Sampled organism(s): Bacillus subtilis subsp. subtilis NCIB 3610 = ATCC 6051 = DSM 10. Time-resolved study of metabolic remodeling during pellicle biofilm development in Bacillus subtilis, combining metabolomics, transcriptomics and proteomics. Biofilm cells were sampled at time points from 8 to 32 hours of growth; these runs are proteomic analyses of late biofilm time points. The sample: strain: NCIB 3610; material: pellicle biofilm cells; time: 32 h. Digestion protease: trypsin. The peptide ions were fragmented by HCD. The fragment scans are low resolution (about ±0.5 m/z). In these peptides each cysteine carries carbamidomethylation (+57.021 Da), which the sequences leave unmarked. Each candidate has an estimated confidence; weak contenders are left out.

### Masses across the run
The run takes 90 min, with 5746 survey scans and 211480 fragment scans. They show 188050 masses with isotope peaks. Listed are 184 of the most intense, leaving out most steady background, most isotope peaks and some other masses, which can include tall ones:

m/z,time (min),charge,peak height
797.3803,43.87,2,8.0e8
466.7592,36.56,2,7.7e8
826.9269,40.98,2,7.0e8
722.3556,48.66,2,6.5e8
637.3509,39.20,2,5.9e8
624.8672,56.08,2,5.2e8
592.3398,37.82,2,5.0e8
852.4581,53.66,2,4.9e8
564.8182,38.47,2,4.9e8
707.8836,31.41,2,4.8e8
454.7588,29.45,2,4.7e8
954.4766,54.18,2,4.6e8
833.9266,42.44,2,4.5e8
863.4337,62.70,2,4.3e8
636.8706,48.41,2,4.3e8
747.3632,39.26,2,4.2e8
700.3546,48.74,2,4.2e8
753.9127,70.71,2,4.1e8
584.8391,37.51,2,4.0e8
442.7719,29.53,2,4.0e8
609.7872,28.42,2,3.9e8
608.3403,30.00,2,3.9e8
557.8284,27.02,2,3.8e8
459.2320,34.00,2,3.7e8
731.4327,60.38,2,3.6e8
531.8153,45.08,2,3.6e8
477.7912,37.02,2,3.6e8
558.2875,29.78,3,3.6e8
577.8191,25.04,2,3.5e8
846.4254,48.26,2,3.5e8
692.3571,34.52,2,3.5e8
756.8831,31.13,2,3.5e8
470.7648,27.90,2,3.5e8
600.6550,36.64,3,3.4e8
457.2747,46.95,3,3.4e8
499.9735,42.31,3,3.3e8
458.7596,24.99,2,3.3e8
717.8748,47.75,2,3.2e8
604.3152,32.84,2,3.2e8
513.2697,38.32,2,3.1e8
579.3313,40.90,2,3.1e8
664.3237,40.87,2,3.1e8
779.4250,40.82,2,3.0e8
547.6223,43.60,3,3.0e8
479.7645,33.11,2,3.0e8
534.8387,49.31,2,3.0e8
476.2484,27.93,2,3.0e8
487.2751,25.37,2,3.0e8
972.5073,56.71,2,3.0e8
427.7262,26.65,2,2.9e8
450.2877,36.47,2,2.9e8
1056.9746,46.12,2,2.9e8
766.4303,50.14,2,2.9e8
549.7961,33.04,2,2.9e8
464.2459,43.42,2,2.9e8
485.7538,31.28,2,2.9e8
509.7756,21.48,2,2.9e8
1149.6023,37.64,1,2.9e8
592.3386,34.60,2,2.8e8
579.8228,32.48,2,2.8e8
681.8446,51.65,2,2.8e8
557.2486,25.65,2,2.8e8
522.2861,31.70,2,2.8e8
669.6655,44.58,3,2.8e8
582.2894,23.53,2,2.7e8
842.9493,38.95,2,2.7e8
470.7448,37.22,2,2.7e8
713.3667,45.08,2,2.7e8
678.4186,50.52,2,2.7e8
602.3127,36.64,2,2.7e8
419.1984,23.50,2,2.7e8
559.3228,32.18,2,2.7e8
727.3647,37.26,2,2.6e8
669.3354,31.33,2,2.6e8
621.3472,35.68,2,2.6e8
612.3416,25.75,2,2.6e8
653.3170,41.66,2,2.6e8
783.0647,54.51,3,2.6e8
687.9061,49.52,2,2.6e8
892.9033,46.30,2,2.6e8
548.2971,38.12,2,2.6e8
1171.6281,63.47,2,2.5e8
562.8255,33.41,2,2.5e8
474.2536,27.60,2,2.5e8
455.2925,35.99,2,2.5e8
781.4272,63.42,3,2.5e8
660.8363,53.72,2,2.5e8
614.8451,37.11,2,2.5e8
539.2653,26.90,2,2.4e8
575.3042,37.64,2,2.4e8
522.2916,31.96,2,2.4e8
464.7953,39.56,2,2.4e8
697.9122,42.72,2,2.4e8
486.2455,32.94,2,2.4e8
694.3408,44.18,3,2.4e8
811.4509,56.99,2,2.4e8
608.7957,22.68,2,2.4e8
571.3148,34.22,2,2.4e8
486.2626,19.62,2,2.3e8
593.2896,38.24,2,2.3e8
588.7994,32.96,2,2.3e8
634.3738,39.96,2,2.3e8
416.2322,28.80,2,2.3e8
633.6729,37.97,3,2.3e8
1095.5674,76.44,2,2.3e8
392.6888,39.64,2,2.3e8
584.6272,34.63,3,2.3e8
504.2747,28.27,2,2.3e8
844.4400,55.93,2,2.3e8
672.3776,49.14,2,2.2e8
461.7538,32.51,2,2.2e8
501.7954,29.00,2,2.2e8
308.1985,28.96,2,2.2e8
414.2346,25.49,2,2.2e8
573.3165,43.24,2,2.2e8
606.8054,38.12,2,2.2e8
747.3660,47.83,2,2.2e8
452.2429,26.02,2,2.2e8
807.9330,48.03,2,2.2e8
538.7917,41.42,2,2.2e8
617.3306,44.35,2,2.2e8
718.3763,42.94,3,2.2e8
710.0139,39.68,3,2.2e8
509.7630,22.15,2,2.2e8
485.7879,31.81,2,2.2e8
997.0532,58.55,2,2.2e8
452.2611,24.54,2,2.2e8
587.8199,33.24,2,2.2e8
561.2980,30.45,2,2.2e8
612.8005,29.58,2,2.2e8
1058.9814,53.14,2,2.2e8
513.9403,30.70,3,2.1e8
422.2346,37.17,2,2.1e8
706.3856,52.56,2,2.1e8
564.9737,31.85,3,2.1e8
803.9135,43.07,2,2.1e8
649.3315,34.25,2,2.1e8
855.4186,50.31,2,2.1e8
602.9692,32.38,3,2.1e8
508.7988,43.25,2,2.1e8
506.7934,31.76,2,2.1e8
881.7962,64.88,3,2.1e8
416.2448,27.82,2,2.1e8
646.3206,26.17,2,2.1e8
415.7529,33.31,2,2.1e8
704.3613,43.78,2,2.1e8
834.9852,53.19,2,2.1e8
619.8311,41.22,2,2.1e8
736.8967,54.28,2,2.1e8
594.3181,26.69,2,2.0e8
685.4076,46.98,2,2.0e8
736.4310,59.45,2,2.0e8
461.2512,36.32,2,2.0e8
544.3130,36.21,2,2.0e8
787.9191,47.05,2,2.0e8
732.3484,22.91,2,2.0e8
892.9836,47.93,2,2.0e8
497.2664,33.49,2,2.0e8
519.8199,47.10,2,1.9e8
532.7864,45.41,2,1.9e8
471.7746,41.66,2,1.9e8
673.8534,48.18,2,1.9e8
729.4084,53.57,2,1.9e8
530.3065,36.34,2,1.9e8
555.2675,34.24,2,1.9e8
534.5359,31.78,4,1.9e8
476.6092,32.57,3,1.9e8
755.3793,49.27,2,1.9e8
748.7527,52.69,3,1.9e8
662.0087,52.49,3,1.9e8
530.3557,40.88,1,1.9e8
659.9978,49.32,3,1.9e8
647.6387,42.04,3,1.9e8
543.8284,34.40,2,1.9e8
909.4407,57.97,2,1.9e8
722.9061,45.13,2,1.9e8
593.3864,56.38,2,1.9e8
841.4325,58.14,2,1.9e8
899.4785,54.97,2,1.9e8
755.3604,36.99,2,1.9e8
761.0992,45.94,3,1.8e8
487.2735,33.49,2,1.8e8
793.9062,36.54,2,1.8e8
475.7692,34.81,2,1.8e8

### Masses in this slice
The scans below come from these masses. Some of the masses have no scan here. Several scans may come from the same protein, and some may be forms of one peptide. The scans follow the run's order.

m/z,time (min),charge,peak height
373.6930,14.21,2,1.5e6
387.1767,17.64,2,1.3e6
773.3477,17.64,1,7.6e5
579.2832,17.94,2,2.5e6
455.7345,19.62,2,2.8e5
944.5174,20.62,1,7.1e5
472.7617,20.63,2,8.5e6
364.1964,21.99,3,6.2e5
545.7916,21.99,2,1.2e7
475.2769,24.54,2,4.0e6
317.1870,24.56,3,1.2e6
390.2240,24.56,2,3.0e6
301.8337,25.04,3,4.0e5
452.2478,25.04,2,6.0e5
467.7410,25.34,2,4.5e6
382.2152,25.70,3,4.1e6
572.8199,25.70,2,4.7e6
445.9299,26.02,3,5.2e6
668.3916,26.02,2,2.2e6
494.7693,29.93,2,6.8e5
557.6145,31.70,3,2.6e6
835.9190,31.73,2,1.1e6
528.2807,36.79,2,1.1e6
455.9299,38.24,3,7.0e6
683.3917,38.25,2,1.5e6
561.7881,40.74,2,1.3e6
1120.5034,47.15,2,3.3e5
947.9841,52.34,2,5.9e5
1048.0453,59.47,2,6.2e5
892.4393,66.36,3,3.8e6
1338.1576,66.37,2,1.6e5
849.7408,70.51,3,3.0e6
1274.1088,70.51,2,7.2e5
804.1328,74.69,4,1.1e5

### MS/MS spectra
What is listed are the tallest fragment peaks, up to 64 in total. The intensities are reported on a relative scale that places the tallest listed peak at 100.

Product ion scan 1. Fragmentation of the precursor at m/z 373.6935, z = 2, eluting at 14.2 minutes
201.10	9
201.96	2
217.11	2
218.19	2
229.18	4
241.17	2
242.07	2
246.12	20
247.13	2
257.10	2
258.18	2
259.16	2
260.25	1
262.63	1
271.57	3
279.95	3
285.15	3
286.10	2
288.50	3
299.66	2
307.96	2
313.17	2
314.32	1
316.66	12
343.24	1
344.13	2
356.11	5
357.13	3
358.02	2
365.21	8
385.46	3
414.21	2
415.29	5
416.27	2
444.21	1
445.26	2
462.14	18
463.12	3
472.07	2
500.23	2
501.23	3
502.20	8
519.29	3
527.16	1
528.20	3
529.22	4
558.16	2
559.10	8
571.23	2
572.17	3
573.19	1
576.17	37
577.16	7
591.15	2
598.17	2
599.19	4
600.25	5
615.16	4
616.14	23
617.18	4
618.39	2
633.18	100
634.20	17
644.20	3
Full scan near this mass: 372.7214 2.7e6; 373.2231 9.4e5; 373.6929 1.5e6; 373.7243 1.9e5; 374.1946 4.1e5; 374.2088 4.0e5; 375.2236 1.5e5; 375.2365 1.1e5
First choice: LGNSEAR (prob. 80%); else anything else (prob. 20%)
Source protein: DNA gyrase subunit B (gyrB, P05652), if the peptide is right
Assigned peaks: y2 at 246.12 | y4 at 462.14 | y5 at 576.17 | y6 at 633.18 | b3 at 285.15 | b5 at 501.23 | b6 at 572.17 | y6-H2O at 615.16 | y6-NH3 at 616.14 | a3 at 257.10 | y4 13C at 463.12 | b6 13C at 573.19 | y5 13C at 577.16 | y6-NH3 13C at 617.18 | y6 13C at 634.20

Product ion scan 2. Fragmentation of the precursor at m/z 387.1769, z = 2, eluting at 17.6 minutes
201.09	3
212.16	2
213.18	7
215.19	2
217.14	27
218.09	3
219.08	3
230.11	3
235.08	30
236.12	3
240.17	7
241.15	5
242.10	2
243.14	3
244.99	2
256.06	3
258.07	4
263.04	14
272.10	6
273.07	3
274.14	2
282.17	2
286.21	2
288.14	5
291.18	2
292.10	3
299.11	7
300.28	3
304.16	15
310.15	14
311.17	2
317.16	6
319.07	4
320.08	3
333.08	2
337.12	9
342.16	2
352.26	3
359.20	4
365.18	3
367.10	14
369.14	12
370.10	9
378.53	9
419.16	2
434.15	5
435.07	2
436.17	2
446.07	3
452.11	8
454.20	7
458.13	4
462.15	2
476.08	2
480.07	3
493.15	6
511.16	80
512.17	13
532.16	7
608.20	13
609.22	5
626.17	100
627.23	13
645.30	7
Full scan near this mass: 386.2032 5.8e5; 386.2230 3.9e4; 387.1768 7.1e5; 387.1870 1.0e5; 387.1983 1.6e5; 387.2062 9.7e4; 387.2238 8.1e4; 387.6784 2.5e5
First choice: FDGSGYK (prob. 99%)
Source protein: DNA gyrase subunit B (gyrB, P05652)
Assigned peaks: y2 at 310.15 | y3 at 367.10 | y4 at 454.20 | y5 at 511.16 | y6 at 626.17 | b2 at 263.04 | b6 at 627.23 | y5-H2O at 493.15 | y6-H2O at 608.20 | b2-H2O at 244.99 | b5-H2O at 446.07 | a2 at 235.08 | y5 13C at 512.17

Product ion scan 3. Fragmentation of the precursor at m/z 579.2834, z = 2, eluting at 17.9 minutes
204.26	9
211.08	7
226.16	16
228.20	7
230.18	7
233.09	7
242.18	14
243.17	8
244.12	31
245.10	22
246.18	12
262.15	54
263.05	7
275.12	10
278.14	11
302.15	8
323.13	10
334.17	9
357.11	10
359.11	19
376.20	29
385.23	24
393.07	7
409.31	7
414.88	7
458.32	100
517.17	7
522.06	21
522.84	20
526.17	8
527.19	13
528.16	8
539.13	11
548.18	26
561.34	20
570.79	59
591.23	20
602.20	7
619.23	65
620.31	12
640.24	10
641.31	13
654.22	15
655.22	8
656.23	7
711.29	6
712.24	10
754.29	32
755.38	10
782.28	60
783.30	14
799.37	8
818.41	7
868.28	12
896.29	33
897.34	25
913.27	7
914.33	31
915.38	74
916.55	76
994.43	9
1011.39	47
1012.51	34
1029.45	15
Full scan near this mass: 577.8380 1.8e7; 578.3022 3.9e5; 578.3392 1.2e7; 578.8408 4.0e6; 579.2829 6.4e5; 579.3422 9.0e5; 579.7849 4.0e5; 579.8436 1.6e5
First choice: RVEYAYNDK (prob. 99%)
Source protein: DNA gyrase subunit B (gyrB, P05652)
Assigned peaks: y2 at 262.15 | y3 at 376.20 | y4 at 539.13 | b3 at 385.23 | b4 at 548.18 | b5 at 619.23 | b6 at 782.28 | b7 at 896.29 | b8 at 1011.39 | y3-NH3 at 359.11 | b5-NH3 at 602.20 | b8-NH3 at 994.43 | a2 at 228.20 | a3 at 357.11 | a5 at 591.23 | b5 13C at 620.31 | b6 13C at 783.30 | b8 13C at 1012.51

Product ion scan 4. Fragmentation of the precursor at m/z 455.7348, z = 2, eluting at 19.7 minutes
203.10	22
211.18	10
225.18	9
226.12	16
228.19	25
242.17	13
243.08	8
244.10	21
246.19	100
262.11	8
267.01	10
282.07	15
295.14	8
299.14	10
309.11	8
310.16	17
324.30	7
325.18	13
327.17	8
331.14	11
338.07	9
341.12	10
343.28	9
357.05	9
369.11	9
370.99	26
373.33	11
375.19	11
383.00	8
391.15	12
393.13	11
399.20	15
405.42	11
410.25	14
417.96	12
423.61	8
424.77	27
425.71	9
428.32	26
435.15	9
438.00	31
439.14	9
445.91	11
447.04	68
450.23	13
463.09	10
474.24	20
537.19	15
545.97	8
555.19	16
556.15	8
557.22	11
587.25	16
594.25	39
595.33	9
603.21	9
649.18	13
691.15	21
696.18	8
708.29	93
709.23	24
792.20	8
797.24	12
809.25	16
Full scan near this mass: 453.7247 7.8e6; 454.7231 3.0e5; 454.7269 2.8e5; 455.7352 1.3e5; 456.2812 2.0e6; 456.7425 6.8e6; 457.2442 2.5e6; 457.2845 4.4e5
First choice: TTNGSGFVK (prob. 99%)
Source protein: Putative glycerophosphodiester phosphodiesterase YhdW (yhdW, O07592)
Assigned peaks: y2 at 246.19 | y3 at 393.13 | y4 at 450.23 | y5 at 537.19 | y6 at 594.25 | y7 at 708.29 | y8 at 809.25 | b2 at 203.10 | y2-H2O at 228.19 | y3-H2O at 375.19 | b3-H2O at 299.14 | b4-NH3 at 357.05 | precursor-H2O²⁺ at 447.04 | y6 13C at 595.33 | y7 13C at 709.23

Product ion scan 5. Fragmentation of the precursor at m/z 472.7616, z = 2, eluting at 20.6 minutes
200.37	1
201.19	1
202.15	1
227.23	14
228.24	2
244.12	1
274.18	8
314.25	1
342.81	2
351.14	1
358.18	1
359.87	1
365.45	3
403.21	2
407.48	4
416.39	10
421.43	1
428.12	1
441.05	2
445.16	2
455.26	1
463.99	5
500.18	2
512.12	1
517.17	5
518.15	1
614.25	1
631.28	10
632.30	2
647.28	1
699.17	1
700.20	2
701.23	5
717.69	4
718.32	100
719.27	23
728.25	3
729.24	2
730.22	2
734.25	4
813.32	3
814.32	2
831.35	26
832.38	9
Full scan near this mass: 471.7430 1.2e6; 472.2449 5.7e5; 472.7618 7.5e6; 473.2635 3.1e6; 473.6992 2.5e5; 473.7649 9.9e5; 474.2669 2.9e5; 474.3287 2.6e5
First choice: ILSNNEVR (prob. 99%)
Source protein: DNA gyrase subunit B (gyrB, P05652)
Assigned peaks: y2 at 274.18 | y4 at 517.17 | y5 at 631.28 | y6 at 718.32 | y7 at 831.35 | y7²⁺ at 416.39 | b2 at 227.23 | y6-NH3 at 701.23 | y7-H2O at 813.32 | y4 13C at 518.15 | y5 13C at 632.30 | y6 13C at 719.27 | y7 13C at 832.38

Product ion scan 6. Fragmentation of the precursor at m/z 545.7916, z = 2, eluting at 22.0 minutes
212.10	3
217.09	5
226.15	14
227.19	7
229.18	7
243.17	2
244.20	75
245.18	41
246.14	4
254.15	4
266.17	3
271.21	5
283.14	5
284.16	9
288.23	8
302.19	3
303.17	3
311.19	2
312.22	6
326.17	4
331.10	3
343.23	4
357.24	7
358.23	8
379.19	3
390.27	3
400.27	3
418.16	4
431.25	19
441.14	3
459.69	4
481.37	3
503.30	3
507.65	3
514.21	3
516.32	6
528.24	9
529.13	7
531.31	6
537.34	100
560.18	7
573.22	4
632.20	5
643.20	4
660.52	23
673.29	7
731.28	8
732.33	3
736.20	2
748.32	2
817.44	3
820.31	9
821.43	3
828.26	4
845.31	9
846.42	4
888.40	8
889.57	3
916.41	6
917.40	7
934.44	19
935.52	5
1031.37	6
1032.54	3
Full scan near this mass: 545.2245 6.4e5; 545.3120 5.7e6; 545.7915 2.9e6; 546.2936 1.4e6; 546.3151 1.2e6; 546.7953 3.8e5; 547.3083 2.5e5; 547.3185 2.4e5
First choice: RNFIEANAR (prob. 99%)
Source protein: DNA gyrase subunit B (gyrB, P05652)
Assigned peaks: y4 at 431.25 | y5 at 560.18 | y6 at 673.29 | y7 at 820.31 | y8 at 934.44 | b2 at 271.21 | b3 at 418.16 | b4 at 531.31 | b5 at 660.52 | b6 at 731.28 | b7 at 845.31 | y8-NH3 at 917.40 | b2-NH3 at 254.15 | b3-H2O at 400.27 | b4-NH3 at 514.21 | b5-NH3 at 643.20 | b7-NH3 at 828.26 | a2 at 243.17 | a3 at 390.27 | b6 13C at 732.33 | y7 13C at 821.43 | b7 13C at 846.42 | y8 13C at 935.52

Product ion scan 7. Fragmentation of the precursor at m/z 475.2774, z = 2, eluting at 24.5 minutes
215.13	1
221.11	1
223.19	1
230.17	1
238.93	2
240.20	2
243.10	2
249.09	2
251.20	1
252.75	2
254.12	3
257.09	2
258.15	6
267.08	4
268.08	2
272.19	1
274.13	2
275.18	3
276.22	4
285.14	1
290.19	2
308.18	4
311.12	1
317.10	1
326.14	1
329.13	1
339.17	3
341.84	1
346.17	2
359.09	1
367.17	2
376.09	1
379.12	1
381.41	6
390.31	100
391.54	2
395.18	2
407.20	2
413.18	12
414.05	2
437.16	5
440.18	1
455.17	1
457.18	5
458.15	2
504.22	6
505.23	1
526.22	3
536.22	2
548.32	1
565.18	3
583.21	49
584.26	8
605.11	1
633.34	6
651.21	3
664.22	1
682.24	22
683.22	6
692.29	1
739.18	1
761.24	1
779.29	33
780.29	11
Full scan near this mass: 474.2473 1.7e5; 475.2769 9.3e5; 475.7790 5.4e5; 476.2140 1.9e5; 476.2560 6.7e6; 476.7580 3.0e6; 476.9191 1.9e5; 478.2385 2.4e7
First choice: GIPVGIHEK (prob. 99%)
Source protein: DNA gyrase subunit B (gyrB, P05652)
Assigned peaks: y2 at 276.22 | y3 at 413.18 | y4 at 526.22 | y5 at 583.21 | y6 at 682.24 | y7 at 779.29 | y7²⁺ at 390.31 | b4 at 367.17 | y2-H2O at 258.15 | y5-H2O at 565.18 | a3 at 240.20 | a4 at 339.17 | y3 13C at 414.05 | y5 13C at 584.26 | y6 13C at 683.22 | y7 13C at 780.29

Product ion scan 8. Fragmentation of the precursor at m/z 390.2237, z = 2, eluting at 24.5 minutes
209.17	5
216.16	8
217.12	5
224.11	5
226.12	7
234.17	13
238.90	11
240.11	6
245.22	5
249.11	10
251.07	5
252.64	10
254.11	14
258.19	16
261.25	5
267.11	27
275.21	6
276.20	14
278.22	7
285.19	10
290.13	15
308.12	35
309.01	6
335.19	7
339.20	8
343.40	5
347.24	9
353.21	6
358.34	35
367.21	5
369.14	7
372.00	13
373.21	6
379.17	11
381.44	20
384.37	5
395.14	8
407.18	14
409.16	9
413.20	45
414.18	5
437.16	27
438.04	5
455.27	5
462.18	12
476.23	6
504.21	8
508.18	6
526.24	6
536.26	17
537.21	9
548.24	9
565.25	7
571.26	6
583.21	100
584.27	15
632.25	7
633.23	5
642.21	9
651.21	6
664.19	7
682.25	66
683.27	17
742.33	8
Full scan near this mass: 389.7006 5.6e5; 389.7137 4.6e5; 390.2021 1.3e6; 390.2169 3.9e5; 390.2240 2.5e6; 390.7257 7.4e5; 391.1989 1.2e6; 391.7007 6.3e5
Compared with scan 7, the neutral mass is about 170.11 Da lighter. The two peak together, so the shorter may have broken off the longer in the ion source. Recurring here: scan 7's y2, y3, y4, y5 and y6.
First choice: PVGIHEK (prob. 99%)
Source protein: DNA gyrase subunit B (gyrB, P05652)
Assigned peaks: y2 at 276.20 | y3 at 413.20 | y4 at 526.24 | y5 at 583.21 | y6 at 682.25 | b3 at 254.11 | b4 at 367.21 | b5 at 504.21 | y2-H2O at 258.19 | y3-H2O at 395.14 | y4-H2O at 508.18 | y5-H2O at 565.25 | a3 at 226.12 | precursor-H2O²⁺ at 381.44 | y3 13C at 414.18 | y5 13C at 584.27 | y6 13C at 683.27

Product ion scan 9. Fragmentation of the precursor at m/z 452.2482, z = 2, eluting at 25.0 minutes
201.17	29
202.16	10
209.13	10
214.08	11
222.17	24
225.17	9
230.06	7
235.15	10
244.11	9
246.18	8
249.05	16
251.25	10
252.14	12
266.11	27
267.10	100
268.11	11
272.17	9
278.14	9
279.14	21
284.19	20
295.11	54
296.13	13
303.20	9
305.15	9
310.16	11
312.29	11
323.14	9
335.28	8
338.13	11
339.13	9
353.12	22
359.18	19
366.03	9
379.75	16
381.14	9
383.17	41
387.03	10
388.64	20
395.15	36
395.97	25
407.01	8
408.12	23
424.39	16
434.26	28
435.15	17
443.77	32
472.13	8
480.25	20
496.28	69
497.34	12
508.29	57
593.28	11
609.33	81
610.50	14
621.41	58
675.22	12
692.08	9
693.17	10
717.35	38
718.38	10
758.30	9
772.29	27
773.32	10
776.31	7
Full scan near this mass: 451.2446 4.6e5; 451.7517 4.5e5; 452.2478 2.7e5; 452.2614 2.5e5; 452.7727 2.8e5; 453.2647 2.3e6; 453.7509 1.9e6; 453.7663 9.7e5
First choice: MYIIAHR (prob. 98%)
Source protein: Putative glycerophosphodiester phosphodiesterase YhdW (yhdW, O07592)
Assigned peaks: y3 at 383.17 | y4 at 496.28 | y5 at 609.33 | y5²⁺ at 305.15 | b2 at 295.11 | b3 at 408.12 | a2 at 267.10 | y4 13C at 497.34 | y5 13C at 610.50

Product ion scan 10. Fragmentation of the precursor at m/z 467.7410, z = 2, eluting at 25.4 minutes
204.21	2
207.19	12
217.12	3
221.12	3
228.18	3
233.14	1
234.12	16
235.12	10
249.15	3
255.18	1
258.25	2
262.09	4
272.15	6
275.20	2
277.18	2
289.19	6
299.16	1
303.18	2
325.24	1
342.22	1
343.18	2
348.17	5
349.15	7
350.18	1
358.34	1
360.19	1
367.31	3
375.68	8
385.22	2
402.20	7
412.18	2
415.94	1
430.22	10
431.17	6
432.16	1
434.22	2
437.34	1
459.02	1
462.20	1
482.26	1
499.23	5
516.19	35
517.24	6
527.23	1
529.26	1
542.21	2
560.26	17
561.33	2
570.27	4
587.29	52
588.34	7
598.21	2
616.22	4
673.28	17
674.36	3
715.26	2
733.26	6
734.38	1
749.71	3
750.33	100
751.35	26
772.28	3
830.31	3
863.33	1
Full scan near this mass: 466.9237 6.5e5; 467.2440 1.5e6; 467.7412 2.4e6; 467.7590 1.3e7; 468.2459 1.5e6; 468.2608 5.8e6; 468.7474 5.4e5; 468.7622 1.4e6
Relative to scan 6, the neutral mass is about 156.10 Da lighter. Recurring here: scan 6's y5 and y6. Shifted by that mass: scan 6's b3 to 262.09 (b2 here).
First choice: NFIEANAR (prob. 95%)
Source protein: DNA gyrase subunit B (gyrB, P05652)
Assigned peaks: y5 at 560.26 | y6 at 673.28 | b2 at 262.09 | y2-H2O at 228.18 | y3-NH3 at 343.18 | a2 at 234.12 | y5 13C at 561.33 | y6 13C at 674.36

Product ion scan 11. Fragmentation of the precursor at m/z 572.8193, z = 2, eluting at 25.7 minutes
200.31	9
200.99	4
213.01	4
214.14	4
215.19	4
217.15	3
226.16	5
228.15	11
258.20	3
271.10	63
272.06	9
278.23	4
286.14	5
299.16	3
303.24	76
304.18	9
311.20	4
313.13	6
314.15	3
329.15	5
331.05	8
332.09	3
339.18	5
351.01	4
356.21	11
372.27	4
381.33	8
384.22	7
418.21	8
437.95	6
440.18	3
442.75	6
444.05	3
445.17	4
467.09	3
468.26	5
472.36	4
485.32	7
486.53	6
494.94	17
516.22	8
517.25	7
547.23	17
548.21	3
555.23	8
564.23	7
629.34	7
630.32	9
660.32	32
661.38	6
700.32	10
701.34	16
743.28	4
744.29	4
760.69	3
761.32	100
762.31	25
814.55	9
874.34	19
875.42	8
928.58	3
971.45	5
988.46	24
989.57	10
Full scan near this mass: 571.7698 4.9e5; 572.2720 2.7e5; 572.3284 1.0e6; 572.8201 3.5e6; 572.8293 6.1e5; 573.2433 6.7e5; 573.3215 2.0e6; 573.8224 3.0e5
First choice: GVNITIEDKR (prob. 99%)
Source protein: DNA gyrase subunit B (gyrB, P05652)
Assigned peaks: y2 at 303.24 | y3 at 418.21 | y4 at 547.23 | y5 at 660.32 | y6 at 761.32 | y6²⁺ at 381.33 | y7 at 874.34 | y8 at 988.46 | y8²⁺ at 494.94 | b3 at 271.10 | b4 at 384.22 | b5 at 485.32 | y2-NH3 at 286.14 | y6-H2O at 743.28 | y6-NH3 at 744.29 | y8-NH3 at 971.45 | b5-NH3 at 468.26 | a4 at 356.21 | y4 13C at 548.21 | y5 13C at 661.38 | y6 13C at 762.31 | y7 13C at 875.42 | y8 13C at 989.57

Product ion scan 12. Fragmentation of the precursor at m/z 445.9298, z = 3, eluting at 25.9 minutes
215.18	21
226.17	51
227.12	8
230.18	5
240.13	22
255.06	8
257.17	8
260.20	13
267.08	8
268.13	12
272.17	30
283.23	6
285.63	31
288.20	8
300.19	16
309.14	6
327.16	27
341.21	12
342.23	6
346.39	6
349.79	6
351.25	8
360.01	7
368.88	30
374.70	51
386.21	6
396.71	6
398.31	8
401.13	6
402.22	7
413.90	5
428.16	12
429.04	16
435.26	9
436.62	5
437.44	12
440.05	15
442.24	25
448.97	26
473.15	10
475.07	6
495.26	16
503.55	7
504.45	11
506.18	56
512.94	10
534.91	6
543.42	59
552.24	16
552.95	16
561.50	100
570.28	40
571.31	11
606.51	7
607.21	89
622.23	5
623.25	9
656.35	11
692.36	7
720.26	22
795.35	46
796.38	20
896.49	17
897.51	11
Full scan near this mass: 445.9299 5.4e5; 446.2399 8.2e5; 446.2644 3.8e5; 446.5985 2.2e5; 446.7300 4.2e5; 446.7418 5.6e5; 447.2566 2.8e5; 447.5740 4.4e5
First choice: TLPQTPKPGLQR (prob. 99%)
Source protein: DNA gyrase subunit B (gyrB, P05652)
Assigned peaks: y4 at 473.15 | y5 at 570.28 | y5²⁺ at 285.63 | y6²⁺ at 349.79 | y7 at 795.35 | y7²⁺ at 398.31 | y8 at 896.49 | y8²⁺ at 448.97 | y9²⁺ at 512.94 | y10²⁺ at 561.50 | b2 at 215.18 | y10³⁺ or b7-H2O²⁺ at 374.70 | y5-H2O or y10-H2O²⁺ at 552.24 | y5 13C at 571.31 | y7 13C at 796.38 | y8 13C at 897.51

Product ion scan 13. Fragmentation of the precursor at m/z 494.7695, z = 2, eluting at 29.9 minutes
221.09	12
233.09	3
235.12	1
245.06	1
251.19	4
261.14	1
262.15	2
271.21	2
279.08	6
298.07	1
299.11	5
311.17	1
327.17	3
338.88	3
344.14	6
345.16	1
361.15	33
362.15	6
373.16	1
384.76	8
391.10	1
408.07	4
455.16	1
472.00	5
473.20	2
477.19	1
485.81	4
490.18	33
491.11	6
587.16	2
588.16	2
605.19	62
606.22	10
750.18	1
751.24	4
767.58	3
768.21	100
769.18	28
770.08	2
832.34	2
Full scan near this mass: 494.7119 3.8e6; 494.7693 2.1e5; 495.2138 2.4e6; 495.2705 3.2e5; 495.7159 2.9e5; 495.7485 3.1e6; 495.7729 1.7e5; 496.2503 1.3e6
First choice: GVNITIEDK (prob. 99%)
Source protein: DNA gyrase subunit B (gyrB, P05652)
Assigned peaks: y5 at 605.19 | y7 at 832.34 | y5-NH3 at 588.16 | precursor-H2O²⁺ at 485.81 | y5 13C at 606.22

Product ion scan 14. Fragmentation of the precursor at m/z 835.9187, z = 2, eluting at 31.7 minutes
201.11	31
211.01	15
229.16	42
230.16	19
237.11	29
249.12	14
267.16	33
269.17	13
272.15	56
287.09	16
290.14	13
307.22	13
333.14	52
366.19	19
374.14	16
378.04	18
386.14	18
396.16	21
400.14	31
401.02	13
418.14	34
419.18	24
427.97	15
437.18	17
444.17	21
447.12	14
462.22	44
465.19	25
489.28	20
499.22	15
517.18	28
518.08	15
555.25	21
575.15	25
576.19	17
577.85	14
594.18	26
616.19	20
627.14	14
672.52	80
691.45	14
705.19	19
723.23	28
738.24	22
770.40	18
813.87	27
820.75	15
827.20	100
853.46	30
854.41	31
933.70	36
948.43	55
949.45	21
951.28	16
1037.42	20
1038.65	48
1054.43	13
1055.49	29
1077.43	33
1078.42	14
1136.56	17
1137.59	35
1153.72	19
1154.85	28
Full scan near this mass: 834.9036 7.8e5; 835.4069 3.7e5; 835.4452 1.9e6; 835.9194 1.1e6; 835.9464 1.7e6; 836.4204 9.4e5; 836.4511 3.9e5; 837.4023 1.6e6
First choice: EVVHEEPIYIEGEK (prob. 99%)
Source protein: DNA gyrase subunit B (gyrB, P05652)
Assigned peaks: y3 at 333.14 | y4 at 462.22 | y5 at 575.15 | y6 at 738.24 | y8 at 948.43 | y9 at 1077.43 | y11²⁺ at 672.52 | b2 at 229.16 | b4 at 465.19 | b5 at 594.18 | b6 at 723.23 | y4-H2O at 444.17 | b2-H2O at 211.01 | b4-H2O at 447.12 | b6-H2O at 705.19 | a2 at 201.11 | a4 at 437.18 | precursor-H2O²⁺ at 827.20 | y8 13C at 949.45

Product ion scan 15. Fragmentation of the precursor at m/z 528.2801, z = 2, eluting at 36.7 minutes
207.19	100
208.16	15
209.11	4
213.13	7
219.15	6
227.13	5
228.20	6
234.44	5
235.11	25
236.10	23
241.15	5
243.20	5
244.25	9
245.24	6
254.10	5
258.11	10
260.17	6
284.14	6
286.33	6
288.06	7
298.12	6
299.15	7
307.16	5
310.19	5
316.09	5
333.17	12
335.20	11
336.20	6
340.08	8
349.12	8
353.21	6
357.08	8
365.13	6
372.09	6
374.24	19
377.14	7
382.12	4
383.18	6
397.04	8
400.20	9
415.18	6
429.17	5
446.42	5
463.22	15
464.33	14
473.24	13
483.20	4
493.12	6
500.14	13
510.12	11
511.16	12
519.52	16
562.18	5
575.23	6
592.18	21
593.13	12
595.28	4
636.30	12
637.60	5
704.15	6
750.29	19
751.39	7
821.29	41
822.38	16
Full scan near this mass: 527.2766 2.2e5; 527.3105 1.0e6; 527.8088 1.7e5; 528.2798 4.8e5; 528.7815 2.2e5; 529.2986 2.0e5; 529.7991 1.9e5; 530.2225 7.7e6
First choice: SFANYVNIK (prob. 99%)
Source protein: Putative glycerophosphodiester phosphodiesterase YhdW (yhdW, O07592)
Assigned peaks: y2 at 260.17 | y3 at 374.24 | y4 at 473.24 | y5 at 636.30 | y6 at 750.29 | y7 at 821.29 | b2 at 235.11 | y2-NH3 at 243.20 | b3-H2O at 288.06 | a2 at 207.19 | precursor-H2O²⁺ at 519.52 | y6 13C at 751.39 | y7 13C at 822.38

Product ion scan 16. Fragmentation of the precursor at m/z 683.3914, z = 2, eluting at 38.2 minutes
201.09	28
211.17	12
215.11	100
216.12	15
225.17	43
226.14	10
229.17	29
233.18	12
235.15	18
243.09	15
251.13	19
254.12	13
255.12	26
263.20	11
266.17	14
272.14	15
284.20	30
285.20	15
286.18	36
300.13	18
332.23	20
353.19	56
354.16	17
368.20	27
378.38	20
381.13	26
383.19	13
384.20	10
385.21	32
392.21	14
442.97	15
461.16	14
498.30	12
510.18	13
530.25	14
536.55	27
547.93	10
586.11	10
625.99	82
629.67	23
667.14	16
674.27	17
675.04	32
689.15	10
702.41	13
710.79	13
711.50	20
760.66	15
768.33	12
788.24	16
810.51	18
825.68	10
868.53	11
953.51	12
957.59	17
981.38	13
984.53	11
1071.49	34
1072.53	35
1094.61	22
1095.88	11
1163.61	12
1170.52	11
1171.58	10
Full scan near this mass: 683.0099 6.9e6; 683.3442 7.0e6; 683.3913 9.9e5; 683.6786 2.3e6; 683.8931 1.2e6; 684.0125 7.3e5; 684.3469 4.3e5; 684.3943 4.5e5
First choice: DRHFQAILPLR (prob. 99%)
Source protein: DNA gyrase subunit B (gyrB, P05652)
Assigned peaks: y3 at 385.21 | y4 at 498.30 | y7 at 810.51 | y8 at 957.59 | y9 at 1094.61 | y9²⁺ at 547.93 | y10²⁺ at 625.99 | b2 at 272.14 | b7 at 868.53 | b8 at 981.38 | y3-NH3 at 368.20 | b2-H2O at 254.12 | b2-NH3 at 255.12 | b3-NH3 at 392.21 | a3 at 381.13 | precursor-H2O²⁺ at 674.27

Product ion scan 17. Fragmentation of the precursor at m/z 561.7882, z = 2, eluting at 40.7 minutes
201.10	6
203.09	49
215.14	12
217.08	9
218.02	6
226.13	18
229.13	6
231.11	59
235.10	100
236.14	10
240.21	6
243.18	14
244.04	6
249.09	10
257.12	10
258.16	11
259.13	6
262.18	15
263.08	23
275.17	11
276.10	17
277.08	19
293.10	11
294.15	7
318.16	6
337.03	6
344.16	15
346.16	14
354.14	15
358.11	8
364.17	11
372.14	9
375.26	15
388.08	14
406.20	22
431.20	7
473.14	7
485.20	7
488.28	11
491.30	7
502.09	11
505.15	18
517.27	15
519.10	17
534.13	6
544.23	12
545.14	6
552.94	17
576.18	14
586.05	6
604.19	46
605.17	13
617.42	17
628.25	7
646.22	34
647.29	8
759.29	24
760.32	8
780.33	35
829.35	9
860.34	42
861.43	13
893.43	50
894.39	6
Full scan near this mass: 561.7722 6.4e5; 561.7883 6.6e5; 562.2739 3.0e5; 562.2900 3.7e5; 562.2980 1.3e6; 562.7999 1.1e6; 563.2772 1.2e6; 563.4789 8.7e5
First choice: DFTLEELQK (prob. 99%)
Source protein: Putative glycerophosphodiester phosphodiesterase YhdW (yhdW, O07592)
Assigned peaks: y2 at 275.17 | y3 at 388.08 | y4 at 517.27 | y5 at 646.22 | y6 at 759.29 | y7 at 860.34 | b2 at 263.08 | b3 at 364.17 | y2-H2O at 257.12 | y5-H2O at 628.25 | a2 at 235.10 | precursor-H2O²⁺ at 552.94 | y5 13C at 647.29 | y6 13C at 760.32 | y7 13C at 861.43

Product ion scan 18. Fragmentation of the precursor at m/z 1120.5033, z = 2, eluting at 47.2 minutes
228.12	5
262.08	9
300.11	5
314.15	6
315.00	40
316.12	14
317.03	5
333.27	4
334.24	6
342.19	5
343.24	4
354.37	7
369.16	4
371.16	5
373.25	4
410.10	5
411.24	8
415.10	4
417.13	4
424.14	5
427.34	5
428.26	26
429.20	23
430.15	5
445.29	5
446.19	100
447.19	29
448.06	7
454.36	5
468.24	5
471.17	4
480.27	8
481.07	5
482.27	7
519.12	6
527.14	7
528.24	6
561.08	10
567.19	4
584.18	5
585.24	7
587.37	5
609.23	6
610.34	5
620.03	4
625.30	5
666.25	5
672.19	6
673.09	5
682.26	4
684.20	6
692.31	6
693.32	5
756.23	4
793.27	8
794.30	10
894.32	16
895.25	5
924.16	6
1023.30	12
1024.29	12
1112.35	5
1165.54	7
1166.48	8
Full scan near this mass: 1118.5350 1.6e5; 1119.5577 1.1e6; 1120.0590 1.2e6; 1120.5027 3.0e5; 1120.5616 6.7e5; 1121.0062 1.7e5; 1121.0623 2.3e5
First choice: GLGEM(+15.99)NATQLWETTMDPSSR (prob. 85%); else anything else (prob. 15%)
Source protein: DNA gyrase subunit B (gyrB, P05652)
Assigned peaks: y2 at 262.08 | y4 at 446.19 | y5 at 561.08 | y6 at 692.31 | y7 at 793.27 | y8 at 894.32 | y9 at 1023.30 | b3 at 228.12 | y4-H2O at 428.26 | b7-NH3 at 672.19 | y4 13C at 447.19 | y8 13C at 895.25

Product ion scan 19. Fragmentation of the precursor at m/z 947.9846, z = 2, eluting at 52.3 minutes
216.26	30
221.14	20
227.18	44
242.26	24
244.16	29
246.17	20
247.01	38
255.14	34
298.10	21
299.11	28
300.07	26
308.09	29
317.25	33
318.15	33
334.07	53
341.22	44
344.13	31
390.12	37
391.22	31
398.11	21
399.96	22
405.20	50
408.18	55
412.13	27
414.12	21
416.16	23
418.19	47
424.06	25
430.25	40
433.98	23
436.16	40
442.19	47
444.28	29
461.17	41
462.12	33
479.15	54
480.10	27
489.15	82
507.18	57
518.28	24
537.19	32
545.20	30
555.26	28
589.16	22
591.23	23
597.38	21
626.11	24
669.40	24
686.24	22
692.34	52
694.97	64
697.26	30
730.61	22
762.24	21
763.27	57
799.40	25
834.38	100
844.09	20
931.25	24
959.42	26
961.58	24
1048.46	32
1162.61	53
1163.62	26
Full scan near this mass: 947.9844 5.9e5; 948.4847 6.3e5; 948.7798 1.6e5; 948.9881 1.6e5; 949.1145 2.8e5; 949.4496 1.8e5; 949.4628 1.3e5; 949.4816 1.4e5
First choice: GASGYAPENTIAAFDLAVK (prob. 99%)
Source protein: Putative glycerophosphodiester phosphodiesterase YhdW (yhdW, O07592)
Assigned peaks: y2 at 246.17 | y3 at 317.25 | y4 at 430.25 | y5 at 545.20 | y6 at 692.34 | y7 at 763.27 | y8 at 834.38 | y10 at 1048.46 | y11 at 1162.61 | y13²⁺ at 694.97 | y14²⁺ at 730.61 | b5 at 436.16 | b6 at 507.18 | y3-H2O at 299.11 | b4-H2O at 255.14 | b5-H2O at 418.19 | b6-H2O at 489.15 | b10-NH3 at 931.25 | a5 at 408.18 | a6 at 479.15 | y11 13C at 1163.62

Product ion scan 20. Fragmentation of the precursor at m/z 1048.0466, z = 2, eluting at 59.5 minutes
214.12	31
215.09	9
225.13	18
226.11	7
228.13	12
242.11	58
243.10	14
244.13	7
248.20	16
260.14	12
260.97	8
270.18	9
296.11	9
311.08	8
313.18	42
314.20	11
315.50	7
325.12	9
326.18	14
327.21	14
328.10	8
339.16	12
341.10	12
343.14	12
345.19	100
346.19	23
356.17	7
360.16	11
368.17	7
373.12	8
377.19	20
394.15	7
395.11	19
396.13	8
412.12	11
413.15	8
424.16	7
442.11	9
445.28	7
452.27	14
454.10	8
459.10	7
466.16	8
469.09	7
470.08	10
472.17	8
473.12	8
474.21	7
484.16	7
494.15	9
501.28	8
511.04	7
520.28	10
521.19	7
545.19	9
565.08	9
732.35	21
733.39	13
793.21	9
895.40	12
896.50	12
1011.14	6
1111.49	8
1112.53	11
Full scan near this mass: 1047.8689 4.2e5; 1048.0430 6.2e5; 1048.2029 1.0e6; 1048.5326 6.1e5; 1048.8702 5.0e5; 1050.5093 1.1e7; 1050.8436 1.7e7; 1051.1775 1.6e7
First choice: LQAMGVDGIVTDYPDFIIK (prob. 99%)
Source protein: Putative glycerophosphodiester phosphodiesterase YhdW (yhdW, O07592)
Assigned peaks: y2 at 260.14 | y3 at 373.12 | y4 at 520.28 | y6 at 732.35 | y7 at 895.40 | y9 at 1111.49 | b2 at 242.11 | b3 at 313.18 | b5 at 501.28 | y3-NH3 at 356.17 | b2-NH3 at 225.13 | b3-NH3 at 296.11 | b5-NH3 at 484.16 | a2 at 214.12 | a5 at 473.12 | y6 13C at 733.39

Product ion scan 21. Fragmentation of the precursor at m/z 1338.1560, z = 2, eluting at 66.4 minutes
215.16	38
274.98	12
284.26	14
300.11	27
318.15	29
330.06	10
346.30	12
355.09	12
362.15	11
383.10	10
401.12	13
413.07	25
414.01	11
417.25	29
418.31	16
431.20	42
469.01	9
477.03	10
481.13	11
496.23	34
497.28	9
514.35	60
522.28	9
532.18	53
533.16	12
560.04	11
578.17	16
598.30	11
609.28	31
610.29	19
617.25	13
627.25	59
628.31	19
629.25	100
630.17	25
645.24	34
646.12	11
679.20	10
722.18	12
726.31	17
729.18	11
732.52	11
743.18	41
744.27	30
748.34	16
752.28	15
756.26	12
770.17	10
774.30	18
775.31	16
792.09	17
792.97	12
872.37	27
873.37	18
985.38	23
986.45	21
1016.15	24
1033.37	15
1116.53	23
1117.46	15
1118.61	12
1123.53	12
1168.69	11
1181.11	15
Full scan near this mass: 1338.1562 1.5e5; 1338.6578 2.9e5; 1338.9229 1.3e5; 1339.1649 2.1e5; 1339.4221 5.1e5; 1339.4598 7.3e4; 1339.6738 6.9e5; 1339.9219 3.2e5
First choice: TITDTLFSTAMETFMLENPDAAKK (prob. 98%)
Source protein: DNA gyrase subunit B (gyrB, P05652)
Assigned peaks: y3 at 346.30 | y4 at 417.25 | y6 at 629.25 | y7 at 743.18 | y8 at 872.37 | y9 at 985.38 | y10 at 1116.53 | y18²⁺ at 1016.15 | b2 at 215.16 | b4 at 431.20 | b6 at 645.24 | y7-NH3 at 726.31 | b4-H2O at 413.07 | b6-H2O at 627.25 | b7-H2O at 774.30 | b10-H2O at 1033.37 | a6 at 617.25 | b5 or y5 at 532.18 | b6-H2O 13C at 628.31 | y6 13C at 630.17 | b6 13C at 646.12 | y8 13C at 873.37 | y10 13C at 1117.46

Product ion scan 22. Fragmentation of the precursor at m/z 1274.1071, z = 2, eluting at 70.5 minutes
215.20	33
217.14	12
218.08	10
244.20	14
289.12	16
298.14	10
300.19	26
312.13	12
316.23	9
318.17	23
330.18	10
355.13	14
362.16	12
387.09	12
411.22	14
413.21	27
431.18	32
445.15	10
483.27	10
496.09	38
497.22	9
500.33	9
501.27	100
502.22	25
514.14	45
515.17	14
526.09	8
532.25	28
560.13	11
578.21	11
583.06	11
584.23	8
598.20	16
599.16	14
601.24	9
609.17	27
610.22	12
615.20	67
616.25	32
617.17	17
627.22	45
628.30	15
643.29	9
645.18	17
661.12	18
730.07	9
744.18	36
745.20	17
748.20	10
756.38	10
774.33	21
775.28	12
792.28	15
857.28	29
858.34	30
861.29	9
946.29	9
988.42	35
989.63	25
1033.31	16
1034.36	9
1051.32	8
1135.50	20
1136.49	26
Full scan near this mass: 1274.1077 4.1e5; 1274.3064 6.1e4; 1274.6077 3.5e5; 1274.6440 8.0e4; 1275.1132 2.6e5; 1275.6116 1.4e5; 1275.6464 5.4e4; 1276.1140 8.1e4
Compared with scan 21, this peptide measures about 128.10 Da lighter. Recurring here: that scan's b2, b4 and b6. Shifted by that mass: scan 21's y4 to 289.12 (y3 here), y6 to 501.27 (y5 here), y7 to 615.20 (y6 here), y8 to 744.18 (y7 here), y9 to 857.28 (y8 here).
First choice: TITDTLFSTAMETFMLENPDAAK (prob. 99%)
Source protein: DNA gyrase subunit B (gyrB, P05652)
Assigned peaks: y3 at 289.12 | y5 at 501.27 | y6 at 615.20 | y7 at 744.18 | y8 at 857.28 | y9 at 988.42 | y10 at 1135.50 | b2 at 215.20 | b3 at 316.23 | b4 at 431.18 | b5 at 532.25 | b6 at 645.18 | b7 at 792.28 | b10 at 1051.32 | y4-NH3 at 387.09 | y5-H2O at 483.27 | y6-NH3 at 598.20 | b3-H2O at 298.14 | b4-H2O at 413.21 | b5-H2O at 514.14 | b6-H2O at 627.22 | b7-H2O at 774.33 | b8-H2O at 861.29 | y5 13C at 502.22 | b5-H2O 13C at 515.17 | y6 13C at 616.25 | b6-H2O 13C at 628.30 | y7 13C at 745.20 | b7-H2O 13C at 775.28

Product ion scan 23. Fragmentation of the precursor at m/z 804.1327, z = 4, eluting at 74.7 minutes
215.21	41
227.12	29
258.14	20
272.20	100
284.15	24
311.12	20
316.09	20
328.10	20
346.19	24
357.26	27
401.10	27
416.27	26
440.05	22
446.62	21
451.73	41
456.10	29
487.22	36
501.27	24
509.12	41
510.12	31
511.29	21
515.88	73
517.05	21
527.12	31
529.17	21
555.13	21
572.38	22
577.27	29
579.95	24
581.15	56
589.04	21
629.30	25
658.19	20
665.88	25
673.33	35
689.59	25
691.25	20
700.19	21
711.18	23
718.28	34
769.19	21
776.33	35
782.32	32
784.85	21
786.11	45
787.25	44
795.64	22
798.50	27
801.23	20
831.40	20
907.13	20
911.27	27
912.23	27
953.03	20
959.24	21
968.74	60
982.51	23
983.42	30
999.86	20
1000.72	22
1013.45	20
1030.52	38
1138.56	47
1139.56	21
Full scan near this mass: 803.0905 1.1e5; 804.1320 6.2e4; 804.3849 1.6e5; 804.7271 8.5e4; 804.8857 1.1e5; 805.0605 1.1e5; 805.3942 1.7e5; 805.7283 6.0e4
First choice: TLLQVTLEDAMDADETFEMLM(+15.99)GDKVEPR (prob. 50%); else TLLQVTLEDAMDADETFEM(+15.99)LMGDKVEPR (prob. 35%)
Source protein: DNA gyrase subunit B (gyrB, P05652)
Assigned peaks, taking the likeliest candidate: y2 at 272.20 | y3 at 401.10 | y13²⁺ at 784.85 | y15²⁺ at 907.13 | y17²⁺ at 999.86 | y26³⁺ at 1000.72 | b2 at 215.21 | b3 at 328.10 | b4 at 456.10 | b5 at 555.13 | b9 at 1013.45

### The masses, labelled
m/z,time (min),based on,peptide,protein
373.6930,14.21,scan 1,LGNSEAR (uncertain),"gyrB, if the peptide is right"
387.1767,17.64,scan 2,FDGSGYK,gyrB
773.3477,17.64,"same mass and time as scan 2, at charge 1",FDGSGYK,gyrB
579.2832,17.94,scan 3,RVEYAYNDK,gyrB
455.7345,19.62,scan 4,TTNGSGFVK,yhdW
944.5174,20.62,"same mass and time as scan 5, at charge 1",ILSNNEVR,gyrB
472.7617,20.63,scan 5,ILSNNEVR,gyrB
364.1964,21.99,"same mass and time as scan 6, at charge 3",RNFIEANAR,gyrB
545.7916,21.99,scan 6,RNFIEANAR,gyrB
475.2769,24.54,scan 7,GIPVGIHEK,gyrB
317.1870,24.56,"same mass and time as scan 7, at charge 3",GIPVGIHEK,gyrB
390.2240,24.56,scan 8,PVGIHEK,gyrB
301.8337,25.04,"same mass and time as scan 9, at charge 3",MYIIAHR,yhdW
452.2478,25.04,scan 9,MYIIAHR,yhdW
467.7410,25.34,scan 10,NFIEANAR,gyrB
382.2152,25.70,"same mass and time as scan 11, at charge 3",GVNITIEDKR,gyrB
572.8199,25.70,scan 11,GVNITIEDKR,gyrB
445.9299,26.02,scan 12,TLPQTPKPGLQR,gyrB
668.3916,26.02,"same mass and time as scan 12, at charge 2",TLPQTPKPGLQR,gyrB
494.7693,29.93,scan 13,GVNITIEDK,gyrB
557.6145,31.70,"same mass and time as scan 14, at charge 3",EVVHEEPIYIEGEK,gyrB
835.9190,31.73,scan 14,EVVHEEPIYIEGEK,gyrB
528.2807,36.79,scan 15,SFANYVNIK,yhdW
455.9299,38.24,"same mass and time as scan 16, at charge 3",DRHFQAILPLR,gyrB
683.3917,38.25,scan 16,DRHFQAILPLR,gyrB
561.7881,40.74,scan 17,DFTLEELQK,yhdW
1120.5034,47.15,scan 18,GLGEM(+15.99)NATQLWETTMDPSSR,gyrB
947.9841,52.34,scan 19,GASGYAPENTIAAFDLAVK,yhdW
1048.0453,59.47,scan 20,LQAMGVDGIVTDYPDFIIK,yhdW
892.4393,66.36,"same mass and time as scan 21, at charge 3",TITDTLFSTAMETFMLENPDAAKK,gyrB
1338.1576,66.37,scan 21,TITDTLFSTAMETFMLENPDAAKK,gyrB
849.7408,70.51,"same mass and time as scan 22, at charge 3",TITDTLFSTAMETFMLENPDAAK,gyrB
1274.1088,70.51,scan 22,TITDTLFSTAMETFMLENPDAAK,gyrB
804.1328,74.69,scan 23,TLLQVTLEDAMDADETFEMLM(+15.99)GDKVEPR (site uncertain),gyrB

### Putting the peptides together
- Scans 2, 3, 5, 6, 7, 8, 10, 11, 12, 13, 14, 16, 18, 21, 22 and 23: 16 peptides of DNA gyrase subunit B (gyrB, P05652). These scans cover residues 79-87, 106-112, 202-211, 238-251, 351-374, 441-451, 465-472, 545-553, 561-572 and 575-631 of its 638 residues. Scan 1 may belong here too.
- Scans 4, 9, 15, 17, 19 and 20: 6 peptides of Putative glycerophosphodiester phosphodiesterase YhdW (yhdW, O07592). These scans cover residues 1-26, 55-72, 177-185 and 218-236 of its 243 residues.